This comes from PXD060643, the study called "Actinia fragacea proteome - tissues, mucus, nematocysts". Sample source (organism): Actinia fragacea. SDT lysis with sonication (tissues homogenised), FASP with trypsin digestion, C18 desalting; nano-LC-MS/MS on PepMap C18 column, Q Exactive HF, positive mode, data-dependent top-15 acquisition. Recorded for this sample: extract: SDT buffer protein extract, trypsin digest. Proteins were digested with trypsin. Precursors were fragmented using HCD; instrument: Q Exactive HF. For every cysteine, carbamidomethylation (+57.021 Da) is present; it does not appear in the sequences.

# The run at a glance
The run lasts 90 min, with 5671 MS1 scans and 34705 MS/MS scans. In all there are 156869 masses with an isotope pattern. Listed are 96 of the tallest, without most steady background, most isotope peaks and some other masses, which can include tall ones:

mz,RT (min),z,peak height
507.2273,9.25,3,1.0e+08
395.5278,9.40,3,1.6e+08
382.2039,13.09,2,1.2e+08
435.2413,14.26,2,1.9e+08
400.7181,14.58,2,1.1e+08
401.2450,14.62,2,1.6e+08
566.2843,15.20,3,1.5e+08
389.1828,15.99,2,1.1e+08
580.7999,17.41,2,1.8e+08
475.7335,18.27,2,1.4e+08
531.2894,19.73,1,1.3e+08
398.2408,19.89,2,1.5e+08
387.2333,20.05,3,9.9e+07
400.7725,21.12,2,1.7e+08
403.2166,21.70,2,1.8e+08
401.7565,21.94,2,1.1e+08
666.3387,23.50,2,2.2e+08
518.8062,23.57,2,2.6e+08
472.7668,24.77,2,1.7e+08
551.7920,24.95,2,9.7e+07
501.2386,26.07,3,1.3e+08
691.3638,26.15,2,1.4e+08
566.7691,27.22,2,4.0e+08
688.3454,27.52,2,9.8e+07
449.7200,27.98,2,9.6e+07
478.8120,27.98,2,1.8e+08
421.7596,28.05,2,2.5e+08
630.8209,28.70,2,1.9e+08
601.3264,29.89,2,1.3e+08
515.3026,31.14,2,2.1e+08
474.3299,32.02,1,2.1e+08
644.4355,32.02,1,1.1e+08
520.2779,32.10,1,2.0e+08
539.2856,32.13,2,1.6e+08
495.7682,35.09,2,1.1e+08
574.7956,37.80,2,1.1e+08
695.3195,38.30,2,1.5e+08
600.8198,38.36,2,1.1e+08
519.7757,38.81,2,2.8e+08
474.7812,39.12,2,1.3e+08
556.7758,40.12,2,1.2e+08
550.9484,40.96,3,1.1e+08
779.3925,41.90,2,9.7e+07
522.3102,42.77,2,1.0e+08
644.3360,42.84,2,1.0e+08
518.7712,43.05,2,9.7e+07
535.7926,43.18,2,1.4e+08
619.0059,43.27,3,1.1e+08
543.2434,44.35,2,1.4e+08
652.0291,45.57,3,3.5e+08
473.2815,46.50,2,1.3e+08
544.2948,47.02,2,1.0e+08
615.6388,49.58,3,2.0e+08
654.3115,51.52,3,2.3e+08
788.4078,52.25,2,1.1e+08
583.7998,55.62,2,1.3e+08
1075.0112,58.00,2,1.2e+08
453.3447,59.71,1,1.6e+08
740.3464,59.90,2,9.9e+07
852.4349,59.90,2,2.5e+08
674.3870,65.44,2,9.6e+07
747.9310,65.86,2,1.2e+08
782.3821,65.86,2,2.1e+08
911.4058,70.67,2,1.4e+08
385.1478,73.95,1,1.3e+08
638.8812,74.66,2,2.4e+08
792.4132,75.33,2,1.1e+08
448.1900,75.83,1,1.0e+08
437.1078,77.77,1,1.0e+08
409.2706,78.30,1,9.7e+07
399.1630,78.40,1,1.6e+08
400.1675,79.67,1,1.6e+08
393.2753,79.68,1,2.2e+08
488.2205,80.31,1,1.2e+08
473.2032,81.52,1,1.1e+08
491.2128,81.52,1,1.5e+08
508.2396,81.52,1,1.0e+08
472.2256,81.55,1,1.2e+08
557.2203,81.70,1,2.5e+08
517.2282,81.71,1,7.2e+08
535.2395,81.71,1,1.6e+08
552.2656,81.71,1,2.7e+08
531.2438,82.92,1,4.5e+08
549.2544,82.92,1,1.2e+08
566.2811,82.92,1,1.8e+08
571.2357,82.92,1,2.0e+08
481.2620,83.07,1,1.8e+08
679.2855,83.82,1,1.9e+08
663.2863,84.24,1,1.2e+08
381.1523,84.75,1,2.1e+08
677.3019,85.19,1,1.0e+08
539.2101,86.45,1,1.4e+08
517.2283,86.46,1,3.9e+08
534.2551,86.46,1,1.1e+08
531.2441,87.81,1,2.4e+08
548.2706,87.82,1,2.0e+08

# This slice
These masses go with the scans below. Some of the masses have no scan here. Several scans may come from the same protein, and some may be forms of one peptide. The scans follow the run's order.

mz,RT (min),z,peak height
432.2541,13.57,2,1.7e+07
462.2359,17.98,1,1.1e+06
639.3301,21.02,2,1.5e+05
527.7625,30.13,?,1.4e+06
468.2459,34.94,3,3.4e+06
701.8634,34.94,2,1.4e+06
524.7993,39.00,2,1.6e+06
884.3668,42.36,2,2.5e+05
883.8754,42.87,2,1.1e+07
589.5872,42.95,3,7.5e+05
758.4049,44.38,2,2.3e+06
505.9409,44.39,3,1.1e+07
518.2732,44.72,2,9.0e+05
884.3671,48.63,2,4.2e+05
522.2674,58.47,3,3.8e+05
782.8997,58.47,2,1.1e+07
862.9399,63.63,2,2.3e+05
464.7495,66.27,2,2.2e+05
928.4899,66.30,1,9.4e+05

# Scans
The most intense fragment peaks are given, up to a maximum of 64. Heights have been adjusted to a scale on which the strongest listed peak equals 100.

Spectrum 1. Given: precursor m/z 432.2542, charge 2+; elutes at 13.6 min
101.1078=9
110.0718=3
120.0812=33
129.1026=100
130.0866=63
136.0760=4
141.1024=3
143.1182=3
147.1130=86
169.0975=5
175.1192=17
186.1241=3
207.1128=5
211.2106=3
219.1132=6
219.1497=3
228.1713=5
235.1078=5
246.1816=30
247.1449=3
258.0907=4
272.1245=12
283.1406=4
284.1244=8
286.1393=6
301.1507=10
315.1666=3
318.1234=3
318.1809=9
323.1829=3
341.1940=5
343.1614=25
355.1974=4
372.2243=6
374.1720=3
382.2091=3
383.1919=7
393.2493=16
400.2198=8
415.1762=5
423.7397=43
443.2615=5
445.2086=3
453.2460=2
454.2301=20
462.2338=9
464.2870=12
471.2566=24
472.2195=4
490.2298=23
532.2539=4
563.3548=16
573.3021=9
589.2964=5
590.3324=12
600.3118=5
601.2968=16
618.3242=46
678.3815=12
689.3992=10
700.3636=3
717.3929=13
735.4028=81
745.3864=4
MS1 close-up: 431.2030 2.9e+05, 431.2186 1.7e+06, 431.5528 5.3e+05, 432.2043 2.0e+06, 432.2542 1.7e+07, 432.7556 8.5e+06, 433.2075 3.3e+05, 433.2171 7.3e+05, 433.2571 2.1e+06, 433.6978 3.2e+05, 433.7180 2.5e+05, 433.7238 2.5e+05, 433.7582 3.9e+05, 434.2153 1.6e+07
Ranked matches: {"KGDVAFVK": "near certain, 99%"}
Peak identities: {"129.1026": "y1-18", "147.1130": "y1", "735.4028": "y7", "130.0866": "y1-17", "618.3242": "b6", "423.7397": "precursor-17^2", "120.0812": "immonium F", "246.1816": "y2", "343.1614": "internal GDVA", "471.2566": "b5", "454.2301": "b5-17", "393.2493": "y3", "563.3548": "y5", "601.2968": "b6-17", "717.3929": "b7", "464.2870": "y4", "590.3324": "a6", "678.3815": "y6", "272.1245": "internal GDV", "689.3992": "a7", "301.1507": "b3", "101.1078": "a1", "318.1809": "internal VAF", "400.2198": "b4", "284.1244": "b3-17", "383.1919": "b4-17", "219.1132": "internal AF", "286.1393": "internal DVA", "372.2243": "a4", "228.1713": "y2-18", "169.0975": "b2-17", "443.2615": "a5", "600.3118": "b6-18", "283.1406": "b3-18", "219.1497": "internal FV-28", "186.1241": "b2", "700.3636": "b7-17", "247.1449": "internal FV", "382.2091": "b4-18", "453.2460": "b5-18"}

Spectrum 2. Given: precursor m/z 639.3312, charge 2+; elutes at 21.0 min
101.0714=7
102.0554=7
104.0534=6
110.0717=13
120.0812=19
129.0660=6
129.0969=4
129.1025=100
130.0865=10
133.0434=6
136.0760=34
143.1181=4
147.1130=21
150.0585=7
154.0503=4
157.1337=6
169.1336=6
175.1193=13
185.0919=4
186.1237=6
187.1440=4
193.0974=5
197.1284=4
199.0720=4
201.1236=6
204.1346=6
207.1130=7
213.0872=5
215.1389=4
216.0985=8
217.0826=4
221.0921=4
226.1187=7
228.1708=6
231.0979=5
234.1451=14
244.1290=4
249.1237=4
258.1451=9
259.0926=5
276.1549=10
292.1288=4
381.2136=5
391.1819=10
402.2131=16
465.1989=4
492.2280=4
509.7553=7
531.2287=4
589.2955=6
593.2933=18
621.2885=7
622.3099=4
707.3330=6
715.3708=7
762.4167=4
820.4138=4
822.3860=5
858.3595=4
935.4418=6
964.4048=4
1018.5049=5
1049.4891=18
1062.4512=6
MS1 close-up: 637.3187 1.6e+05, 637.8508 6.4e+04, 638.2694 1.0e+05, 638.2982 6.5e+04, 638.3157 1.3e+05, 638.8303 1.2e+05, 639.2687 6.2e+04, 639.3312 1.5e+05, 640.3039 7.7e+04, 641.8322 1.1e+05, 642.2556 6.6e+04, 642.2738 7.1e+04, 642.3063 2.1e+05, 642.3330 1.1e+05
Ranked matches: {"VKNDLNPDFSK with an M+1 precursor": "near certain, 99%"}
Peak identities: {"129.1025": "y1-18", "147.1130": "y1", "120.0812": "immonium F", "1049.4891": "y9", "593.2933": "y5", "234.1451": "y2", "130.0865": "y1-17", "589.2955": "y10^2", "707.3330": "y6", "935.4418": "y8", "228.1708": "b2", "381.2136": "y3", "820.4138": "y7"}

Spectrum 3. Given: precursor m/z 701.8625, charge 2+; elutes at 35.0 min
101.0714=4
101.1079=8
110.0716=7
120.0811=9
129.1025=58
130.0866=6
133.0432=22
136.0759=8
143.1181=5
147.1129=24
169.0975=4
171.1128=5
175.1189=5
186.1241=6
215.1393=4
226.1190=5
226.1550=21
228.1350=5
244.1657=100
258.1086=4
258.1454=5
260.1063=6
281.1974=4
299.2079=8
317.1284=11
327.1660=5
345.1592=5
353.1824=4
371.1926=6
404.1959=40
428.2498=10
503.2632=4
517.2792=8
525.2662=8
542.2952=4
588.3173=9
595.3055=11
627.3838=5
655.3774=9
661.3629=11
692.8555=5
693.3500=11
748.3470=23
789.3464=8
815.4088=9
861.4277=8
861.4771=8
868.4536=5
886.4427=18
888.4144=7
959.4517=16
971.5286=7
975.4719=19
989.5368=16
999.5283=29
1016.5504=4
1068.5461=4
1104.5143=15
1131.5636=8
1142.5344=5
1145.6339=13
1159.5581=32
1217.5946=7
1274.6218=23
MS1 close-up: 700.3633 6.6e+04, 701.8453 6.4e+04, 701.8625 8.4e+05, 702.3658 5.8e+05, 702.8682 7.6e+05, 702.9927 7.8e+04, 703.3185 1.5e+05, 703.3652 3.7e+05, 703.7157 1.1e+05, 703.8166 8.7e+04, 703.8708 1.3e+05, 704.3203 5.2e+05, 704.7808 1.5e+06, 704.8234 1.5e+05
Ranked matches: {"KGLENLCALCPK": "near certain, 99%"}
Peak identities: {"244.1657": "y2", "129.1025": "y1-18", "404.1959": "y3", "1159.5581": "b10", "999.5283": "b9", "147.1129": "y1", "1274.6218": "y11", "748.3470": "y6", "133.0432": "immonium C(cam)", "226.1550": "y2-18", "975.4719": "y8", "886.4427": "b8", "1104.5143": "y9", "693.3500": "precursor-17^2", "428.2498": "b4", "588.3173": "y5", "655.3774": "b6", "815.4088": "b7", "101.1079": "a1", "1131.5636": "a10", "517.2792": "y4", "299.2079": "b3", "525.2662": "b5-17", "861.4277": "y7", "971.5286": "a9", "1217.5946": "y10", "186.1241": "b2", "130.0866": "y1-17", "143.1181": "internal GL-28", "171.1128": "internal GL", "692.8555": "precursor-18^2", "627.3838": "a6", "345.1592": "internal LCA", "228.1350": "internal NL", "1142.5344": "b10-17", "281.1974": "b3-18", "542.2952": "b5", "169.0975": "b2-17"}

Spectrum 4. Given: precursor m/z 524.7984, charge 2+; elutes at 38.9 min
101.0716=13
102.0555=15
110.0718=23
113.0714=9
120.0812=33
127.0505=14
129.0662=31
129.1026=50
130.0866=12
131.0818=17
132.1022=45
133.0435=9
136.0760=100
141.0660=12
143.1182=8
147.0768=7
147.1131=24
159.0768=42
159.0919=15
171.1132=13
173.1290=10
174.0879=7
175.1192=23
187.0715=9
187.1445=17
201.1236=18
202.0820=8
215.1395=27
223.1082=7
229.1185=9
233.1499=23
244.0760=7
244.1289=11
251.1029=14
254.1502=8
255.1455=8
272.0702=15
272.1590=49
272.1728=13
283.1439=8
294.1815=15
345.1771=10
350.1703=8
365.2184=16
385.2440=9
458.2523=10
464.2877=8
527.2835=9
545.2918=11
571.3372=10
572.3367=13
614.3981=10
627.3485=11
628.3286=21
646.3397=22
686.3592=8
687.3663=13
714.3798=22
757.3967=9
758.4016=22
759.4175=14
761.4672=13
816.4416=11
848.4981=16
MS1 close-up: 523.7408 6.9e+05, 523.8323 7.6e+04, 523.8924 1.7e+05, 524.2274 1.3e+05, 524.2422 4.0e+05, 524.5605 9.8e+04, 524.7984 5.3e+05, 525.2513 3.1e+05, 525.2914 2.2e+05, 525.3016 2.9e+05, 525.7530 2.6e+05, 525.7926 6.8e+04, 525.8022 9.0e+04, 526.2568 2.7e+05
Ranked matches: {"KDTTVTIGTL": "near certain, 99%"}
Peak identities: {"272.1590": "y3-18", "132.1022": "y1", "215.1395": "y2-18", "233.1499": "y2", "646.3397": "b6", "628.3286": "b6-18", "759.4175": "b7", "244.1289": "b2", "545.2918": "b5", "816.4416": "b8", "345.1771": "b3", "527.2835": "b5-18", "385.2440": "y4-18"}

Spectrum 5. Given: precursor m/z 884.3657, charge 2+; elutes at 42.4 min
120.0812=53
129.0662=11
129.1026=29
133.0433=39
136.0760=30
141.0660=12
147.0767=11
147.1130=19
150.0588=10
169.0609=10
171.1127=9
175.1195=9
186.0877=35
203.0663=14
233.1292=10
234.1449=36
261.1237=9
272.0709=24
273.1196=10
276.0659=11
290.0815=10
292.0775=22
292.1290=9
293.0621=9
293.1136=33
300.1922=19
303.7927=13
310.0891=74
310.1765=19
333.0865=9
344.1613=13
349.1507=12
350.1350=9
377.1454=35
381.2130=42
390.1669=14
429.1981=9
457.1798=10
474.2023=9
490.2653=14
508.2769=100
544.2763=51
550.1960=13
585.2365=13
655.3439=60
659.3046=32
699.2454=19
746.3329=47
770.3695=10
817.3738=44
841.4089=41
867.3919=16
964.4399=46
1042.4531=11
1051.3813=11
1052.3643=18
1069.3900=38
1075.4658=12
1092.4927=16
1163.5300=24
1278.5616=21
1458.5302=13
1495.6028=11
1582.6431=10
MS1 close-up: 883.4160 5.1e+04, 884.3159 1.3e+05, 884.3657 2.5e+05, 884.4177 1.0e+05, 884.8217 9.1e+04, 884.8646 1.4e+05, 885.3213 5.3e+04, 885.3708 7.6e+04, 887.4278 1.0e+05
Ranked matches: {"ANSGCDAQFASN[Deamidated]YFSK": "near certain, 99%"}
Peak identities: {"120.0812": "immonium F", "544.2763": "y4", "746.3329": "y6", "964.4399": "y8", "817.3738": "y7", "381.2130": "y3", "133.0433": "immonium C(cam)", "234.1449": "y2", "186.0877": "b2", "659.3046": "y5", "136.0760": "immonium Y", "129.1026": "y1-18", "1163.5300": "y10", "1278.5616": "y11", "147.1130": "y1", "1092.4927": "y9", "1075.4658": "y9-17", "1495.6028": "y13", "273.1196": "b3", "1582.6431": "y14", "169.0609": "b2-17", "333.0865": "internal GCD"}

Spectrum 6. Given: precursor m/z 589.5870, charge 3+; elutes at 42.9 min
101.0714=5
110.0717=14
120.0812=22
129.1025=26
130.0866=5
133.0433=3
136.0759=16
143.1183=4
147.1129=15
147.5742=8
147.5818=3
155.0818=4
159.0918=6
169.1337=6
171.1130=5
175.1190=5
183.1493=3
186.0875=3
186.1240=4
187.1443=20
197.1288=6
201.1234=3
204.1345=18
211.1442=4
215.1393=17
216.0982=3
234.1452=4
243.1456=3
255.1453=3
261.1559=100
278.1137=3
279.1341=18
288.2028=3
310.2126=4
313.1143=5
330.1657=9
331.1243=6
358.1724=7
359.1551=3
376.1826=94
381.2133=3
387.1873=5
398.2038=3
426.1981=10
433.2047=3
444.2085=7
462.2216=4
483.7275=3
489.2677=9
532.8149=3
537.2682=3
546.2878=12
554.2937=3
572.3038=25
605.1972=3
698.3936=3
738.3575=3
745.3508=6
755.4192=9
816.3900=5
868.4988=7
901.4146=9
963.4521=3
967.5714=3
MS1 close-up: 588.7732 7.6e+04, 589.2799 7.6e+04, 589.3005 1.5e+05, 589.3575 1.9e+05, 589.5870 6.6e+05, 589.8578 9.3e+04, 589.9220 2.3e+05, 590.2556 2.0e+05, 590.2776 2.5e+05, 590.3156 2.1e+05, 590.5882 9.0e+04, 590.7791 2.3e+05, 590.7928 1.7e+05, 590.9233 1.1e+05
Against scan 5, the neutral mass is about 0.98 Da lighter. Shared peaks include that scan's b2, y1, y2 and y3. Shifted by that mass: scan 5's y6 to 745.3508, y7 to 816.3900, y8 to 963.4521.
Ranked matches: {"ANSGCDAQFASNYFSK": "very likely, 90%"}
Peak identities: {"129.1025": "y1-18", "120.0812": "immonium F", "136.0759": "immonium Y", "147.1129": "y1", "745.3508": "y6", "313.1143": "b4-17", "101.0714": "immonium Q", "130.0866": "y1-17", "816.3900": "y7", "234.1452": "y2", "963.4521": "y8", "133.0433": "immonium C(cam)", "381.2133": "y3", "605.1972": "b6", "186.0875": "b2"}

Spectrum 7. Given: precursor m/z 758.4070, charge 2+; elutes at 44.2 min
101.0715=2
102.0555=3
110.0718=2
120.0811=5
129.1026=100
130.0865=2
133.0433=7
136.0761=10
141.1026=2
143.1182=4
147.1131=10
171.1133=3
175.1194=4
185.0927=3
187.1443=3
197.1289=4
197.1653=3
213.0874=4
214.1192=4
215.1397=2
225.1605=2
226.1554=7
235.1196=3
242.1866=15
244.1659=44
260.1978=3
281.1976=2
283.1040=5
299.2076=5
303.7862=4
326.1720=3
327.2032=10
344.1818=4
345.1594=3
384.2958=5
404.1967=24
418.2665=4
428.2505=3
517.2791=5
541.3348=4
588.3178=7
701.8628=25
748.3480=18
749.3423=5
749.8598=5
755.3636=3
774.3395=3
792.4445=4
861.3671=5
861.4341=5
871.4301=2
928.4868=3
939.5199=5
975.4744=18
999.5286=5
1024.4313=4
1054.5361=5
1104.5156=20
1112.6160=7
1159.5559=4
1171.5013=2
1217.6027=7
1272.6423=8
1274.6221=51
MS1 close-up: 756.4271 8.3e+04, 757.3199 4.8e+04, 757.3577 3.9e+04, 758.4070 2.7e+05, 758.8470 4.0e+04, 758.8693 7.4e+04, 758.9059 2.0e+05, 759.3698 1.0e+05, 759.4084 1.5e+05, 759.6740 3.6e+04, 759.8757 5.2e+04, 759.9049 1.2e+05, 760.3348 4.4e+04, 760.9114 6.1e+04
Relative to scan 3, this peptide measures about 113.09 Da heavier. Recurring here: that scan's y4, y5, y6, y7, y8, y9, y10 and y11. Moved by the same mass: scan 3's b2 to 299.2076 (b3 here), b4 to 541.3348 (b5 here), b7 to 928.4868 (b8 here), b8 to 999.5286 (b9 here), b9 to 1112.6160 (b10 here).
Ranked matches: {"LKGLENLCALCPK": "near certain, 99%"}
Peak identities: {"129.1026": "y1-18", "1274.6221": "y11", "244.1659": "y2", "701.8628": "y12^2", "404.1967": "y3", "1104.5156": "y9", "748.3480": "y6", "975.4744": "y8", "242.1866": "b2", "147.1131": "y1", "1272.6423": "b11", "1112.6160": "b10", "1217.6027": "y10", "226.1554": "y2-18", "588.3178": "y5", "133.0433": "immonium C(cam)", "999.5286": "b9", "861.4341": "y7", "299.2076": "b3", "517.2791": "y4", "143.1182": "internal GL-28", "541.3348": "b5", "171.1133": "internal GL", "428.2505": "internal KGLE", "928.4868": "b8", "102.0555": "immonium E", "345.1594": "internal LCA", "225.1605": "b2-17", "130.0865": "y1-17", "281.1976": "b3-18"}
Likely interfering peptide: QGNYDFSSTVGTIK (2+, m/z 758.87): y2 260.1978, y4 418.2665, y8 792.4445, y9 939.5199, y10 1054.5361

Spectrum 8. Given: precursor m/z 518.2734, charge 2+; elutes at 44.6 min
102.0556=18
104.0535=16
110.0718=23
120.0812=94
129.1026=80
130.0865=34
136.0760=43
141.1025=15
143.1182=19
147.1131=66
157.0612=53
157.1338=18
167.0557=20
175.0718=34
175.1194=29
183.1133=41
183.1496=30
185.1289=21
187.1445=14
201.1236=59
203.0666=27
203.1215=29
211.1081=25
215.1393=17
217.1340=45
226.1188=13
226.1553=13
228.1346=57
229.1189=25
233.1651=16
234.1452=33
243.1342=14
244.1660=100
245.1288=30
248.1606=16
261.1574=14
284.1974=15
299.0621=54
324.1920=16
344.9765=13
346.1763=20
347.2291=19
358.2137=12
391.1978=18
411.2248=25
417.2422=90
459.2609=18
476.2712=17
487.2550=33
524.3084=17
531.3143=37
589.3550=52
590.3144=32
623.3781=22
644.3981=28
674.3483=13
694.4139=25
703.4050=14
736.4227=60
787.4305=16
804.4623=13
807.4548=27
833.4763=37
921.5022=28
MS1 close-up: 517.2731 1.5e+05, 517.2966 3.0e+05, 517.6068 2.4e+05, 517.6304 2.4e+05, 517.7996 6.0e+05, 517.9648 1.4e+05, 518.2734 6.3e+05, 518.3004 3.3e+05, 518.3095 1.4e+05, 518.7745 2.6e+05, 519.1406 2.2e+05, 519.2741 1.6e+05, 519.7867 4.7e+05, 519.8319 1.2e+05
Ranked matches: {"SDPFLEISK": "near certain, 99%"}
Peak identities: {"120.0812": "immonium F", "417.2422": "y7^2", "129.1026": "y1-18", "147.1131": "y1", "736.4227": "y6", "589.3550": "y5", "833.4763": "y7", "175.0718": "a2", "130.0865": "y1-17", "234.1452": "y2", "487.2550": "internal PFLE", "203.0666": "b2", "347.2291": "y3", "102.0556": "immonium E", "476.2712": "y4", "358.2137": "internal PFL"}

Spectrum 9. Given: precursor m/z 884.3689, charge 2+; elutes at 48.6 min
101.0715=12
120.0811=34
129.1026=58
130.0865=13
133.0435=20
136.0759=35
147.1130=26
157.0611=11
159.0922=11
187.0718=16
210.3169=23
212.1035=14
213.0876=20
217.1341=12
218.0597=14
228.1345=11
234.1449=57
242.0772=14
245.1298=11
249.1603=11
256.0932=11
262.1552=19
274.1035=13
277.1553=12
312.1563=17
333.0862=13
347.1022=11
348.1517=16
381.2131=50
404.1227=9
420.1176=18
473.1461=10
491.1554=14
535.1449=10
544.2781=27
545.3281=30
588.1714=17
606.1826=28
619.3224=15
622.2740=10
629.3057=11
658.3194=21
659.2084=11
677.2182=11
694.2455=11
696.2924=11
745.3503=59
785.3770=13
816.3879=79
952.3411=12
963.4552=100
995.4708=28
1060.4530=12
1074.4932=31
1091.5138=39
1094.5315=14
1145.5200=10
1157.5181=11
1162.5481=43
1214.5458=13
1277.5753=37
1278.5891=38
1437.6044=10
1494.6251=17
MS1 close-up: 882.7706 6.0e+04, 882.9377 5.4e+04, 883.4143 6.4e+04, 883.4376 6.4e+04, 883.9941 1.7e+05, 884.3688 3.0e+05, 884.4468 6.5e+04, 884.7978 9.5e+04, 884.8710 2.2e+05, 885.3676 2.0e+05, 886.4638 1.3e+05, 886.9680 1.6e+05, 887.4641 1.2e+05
The same precursor as scan 5, but 6 min later. A modification may sit on another residue here, which would move the fragments between the two sites. Recurring here: scan 5's y1, y2, y3 and y4.
Ranked matches: {"AN[Deamidated]SGCDAQFASNYFSK": "near certain, 98%"}
Peak identities: {"963.4552": "y8", "816.3879": "y7", "745.3503": "y6", "129.1026": "y1-18", "234.1449": "y2", "381.2131": "y3", "1162.5481": "y10", "1091.5138": "y9", "1278.5891": "y11 M+1", "1277.5753": "y11", "136.0759": "immonium Y", "120.0811": "immonium F", "1074.4932": "y9-17", "606.1826": "b6", "544.2781": "y4", "147.1130": "y1", "658.3194": "y5", "133.0435": "immonium C(cam)", "420.1176": "internal N[Deamidated]SGC", "588.1714": "b6-18", "1494.6251": "y13", "187.0718": "b2", "491.1554": "b5", "218.0597": "internal GC", "333.0862": "internal GCD", "274.1035": "b3", "130.0865": "y1-17", "101.0715": "immonium Q", "952.3411": "b9", "347.1022": "internal CDA", "677.2182": "b7", "256.0932": "b3-18", "659.2084": "b7-18", "1145.5200": "y10-17", "473.1461": "b5-18", "1437.6044": "y12", "404.1227": "internal GCDA"}

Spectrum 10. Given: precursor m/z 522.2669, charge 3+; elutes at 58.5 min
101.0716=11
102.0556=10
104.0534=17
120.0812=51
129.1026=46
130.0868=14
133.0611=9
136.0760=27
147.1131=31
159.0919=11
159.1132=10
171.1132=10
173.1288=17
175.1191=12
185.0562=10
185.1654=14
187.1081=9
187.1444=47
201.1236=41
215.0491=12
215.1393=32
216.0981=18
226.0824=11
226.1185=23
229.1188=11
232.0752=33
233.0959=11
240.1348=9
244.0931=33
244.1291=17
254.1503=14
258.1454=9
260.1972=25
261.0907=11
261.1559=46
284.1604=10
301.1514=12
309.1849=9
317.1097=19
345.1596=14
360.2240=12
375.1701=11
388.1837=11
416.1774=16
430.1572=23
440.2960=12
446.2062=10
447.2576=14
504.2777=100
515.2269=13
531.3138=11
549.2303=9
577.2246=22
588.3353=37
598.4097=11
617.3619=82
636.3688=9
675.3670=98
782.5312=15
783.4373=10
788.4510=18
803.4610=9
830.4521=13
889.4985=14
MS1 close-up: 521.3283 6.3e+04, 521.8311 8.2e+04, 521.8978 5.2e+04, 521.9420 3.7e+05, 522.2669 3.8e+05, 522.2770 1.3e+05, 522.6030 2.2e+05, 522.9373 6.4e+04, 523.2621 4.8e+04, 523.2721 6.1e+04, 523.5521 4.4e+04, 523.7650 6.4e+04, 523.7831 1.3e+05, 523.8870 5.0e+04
Ranked matches: {"NEADFVTLSGGDVLK": "near certain, 99%"}
Peak identities: {"675.3670": "y7", "120.0812": "immonium F", "129.1026": "y1-18", "588.3353": "y6", "244.0931": "b2", "147.1131": "y1", "260.1972": "y2", "430.1572": "b4", "577.2246": "b5", "317.1097": "internal SGGD", "216.0981": "a2", "788.4510": "y8", "889.4985": "y9", "130.0868": "y1-17", "226.0824": "b2-18", "531.3138": "y5", "102.0556": "immonium E", "240.1348": "internal LSG-18", "258.1454": "internal LSG", "549.2303": "a5"}

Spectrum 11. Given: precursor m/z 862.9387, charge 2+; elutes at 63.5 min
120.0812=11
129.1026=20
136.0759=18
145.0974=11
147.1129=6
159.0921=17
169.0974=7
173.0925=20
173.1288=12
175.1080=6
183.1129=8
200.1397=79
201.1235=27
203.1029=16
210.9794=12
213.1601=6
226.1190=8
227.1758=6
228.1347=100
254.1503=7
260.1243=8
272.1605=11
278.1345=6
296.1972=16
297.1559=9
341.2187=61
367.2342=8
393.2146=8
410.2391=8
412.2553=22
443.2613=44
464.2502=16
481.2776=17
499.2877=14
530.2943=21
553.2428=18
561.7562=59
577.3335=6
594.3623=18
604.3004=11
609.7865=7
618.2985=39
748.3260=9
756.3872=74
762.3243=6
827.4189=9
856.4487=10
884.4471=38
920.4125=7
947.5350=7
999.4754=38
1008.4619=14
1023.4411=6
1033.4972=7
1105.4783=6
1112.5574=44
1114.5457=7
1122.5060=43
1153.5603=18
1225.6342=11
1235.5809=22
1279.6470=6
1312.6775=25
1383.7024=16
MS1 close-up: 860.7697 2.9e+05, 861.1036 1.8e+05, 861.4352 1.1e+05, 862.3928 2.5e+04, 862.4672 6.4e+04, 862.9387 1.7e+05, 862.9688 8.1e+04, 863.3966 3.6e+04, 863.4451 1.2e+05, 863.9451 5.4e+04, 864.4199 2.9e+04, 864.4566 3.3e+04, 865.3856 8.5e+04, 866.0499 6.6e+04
Ranked matches: {"TTSDNKDFVNILVTAS": "likely, 80%", "none of these": "long shot, 20%"}
Peak identities: {"341.2187": "internal NIL", "561.7562": "b10^2", "1122.5060": "b10", "618.2985": "b11^2", "1235.5809": "b11", "553.2428": "b10-17^2", "203.1029": "b2", "1008.4619": "b9", "120.0812": "immonium F", "272.1605": "internal VTA", "260.1243": "y3-18", "609.7865": "b11-17^2", "254.1503": "internal VTA-18", "762.3243": "b7", "278.1345": "y3", "175.1080": "a2", "1105.4783": "b10-17"}

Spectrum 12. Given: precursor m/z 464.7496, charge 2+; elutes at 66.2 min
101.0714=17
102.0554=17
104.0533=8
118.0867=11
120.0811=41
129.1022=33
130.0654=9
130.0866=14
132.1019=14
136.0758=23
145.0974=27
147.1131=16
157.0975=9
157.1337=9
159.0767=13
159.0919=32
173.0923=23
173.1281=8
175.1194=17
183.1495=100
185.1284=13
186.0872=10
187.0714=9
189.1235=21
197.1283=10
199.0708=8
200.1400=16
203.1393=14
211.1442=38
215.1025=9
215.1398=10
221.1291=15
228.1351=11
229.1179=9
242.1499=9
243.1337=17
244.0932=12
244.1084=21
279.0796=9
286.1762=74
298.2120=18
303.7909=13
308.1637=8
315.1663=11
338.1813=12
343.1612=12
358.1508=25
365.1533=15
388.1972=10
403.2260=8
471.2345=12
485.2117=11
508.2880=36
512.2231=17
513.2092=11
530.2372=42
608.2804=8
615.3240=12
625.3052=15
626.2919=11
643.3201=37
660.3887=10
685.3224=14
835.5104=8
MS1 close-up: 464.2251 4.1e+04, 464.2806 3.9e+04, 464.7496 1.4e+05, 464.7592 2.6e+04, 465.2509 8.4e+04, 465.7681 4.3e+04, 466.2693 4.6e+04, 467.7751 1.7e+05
Ranked matches: {"TAGWNIPIG": "near certain, 98%"}
Peak identities: {"286.1762": "y3", "530.2372": "b5", "643.3201": "b6", "159.0919": "immonium W", "145.0974": "a2", "358.1508": "internal GWN", "173.0923": "b2", "189.1235": "y2", "512.2231": "b5-18", "625.3052": "b6-18", "471.2345": "internal GWNI", "615.3240": "a6", "626.2919": "b6-17", "513.2092": "b5-17"}

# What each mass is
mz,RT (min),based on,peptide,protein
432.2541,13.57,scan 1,KGDVAFVK,Melanotransferrin-like (A0A6P8IS45)
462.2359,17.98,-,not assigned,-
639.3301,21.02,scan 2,VKNDLNPDFSK with an M+1 precursor,Copine-3 (A0A6P8J029)
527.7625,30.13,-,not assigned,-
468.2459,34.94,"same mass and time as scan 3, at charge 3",KGLENLCALCPK,Melanotransferrin-like (A0A6P8IS45)
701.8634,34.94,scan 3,KGLENLCALCPK,Melanotransferrin-like (A0A6P8IS45)
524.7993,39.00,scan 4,KDTTVTIGTL,Melanotransferrin-like (A0A6P8IS45)
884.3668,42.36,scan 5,ANSGCDAQFASN[Deamidated]YFSK,Melanotransferrin-like (A0A6P8IS45)
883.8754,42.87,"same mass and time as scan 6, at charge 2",ANSGCDAQFASNYFSK,Melanotransferrin-like (A0A6P8IS45)
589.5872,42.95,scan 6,ANSGCDAQFASNYFSK,Melanotransferrin-like (A0A6P8IS45)
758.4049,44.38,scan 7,LKGLENLCALCPK,Melanotransferrin-like (A0A6P8IS45)
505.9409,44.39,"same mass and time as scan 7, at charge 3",LKGLENLCALCPK,Melanotransferrin-like (A0A6P8IS45)
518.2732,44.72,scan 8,SDPFLEISK,Copine-3 (A0A6P8J029)
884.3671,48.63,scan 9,AN[Deamidated]SGCDAQFASNYFSK,Melanotransferrin-like (A0A6P8IS45)
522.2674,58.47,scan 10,NEADFVTLSGGDVLK,Melanotransferrin-like (A0A6P8IS45)
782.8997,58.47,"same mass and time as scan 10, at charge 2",NEADFVTLSGGDVLK,Melanotransferrin-like (A0A6P8IS45)
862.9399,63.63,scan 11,TTSDNKDFVNILVTAS (uncertain),"Melanotransferrin-like (A0A6P8IS45), if the peptide is right"
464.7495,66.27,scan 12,TAGWNIPIG,Melanotransferrin-like (A0A6P8IS45)
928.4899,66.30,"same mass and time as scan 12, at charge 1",TAGWNIPIG,Melanotransferrin-like (A0A6P8IS45)

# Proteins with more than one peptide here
- Scans 1, 3, 4, 5, 6, 7, 9, 10 and 12: 7 peptides of Melanotransferrin-like (LOC116303713, A0A6P8IS45, Actinia tenebrosa). These scans cover residues 75-89, 120-129, 142-150, 161-176, 185-197 and 224-231 of its 395 residues. Scan 11 may belong here too.
- Scans 2 and 8: 2 peptides of Copine-3 (LOC116306839, A0A6P8J029, Actinia tenebrosa). These scans cover residues 50-60 and 156-164 of its 535 residues.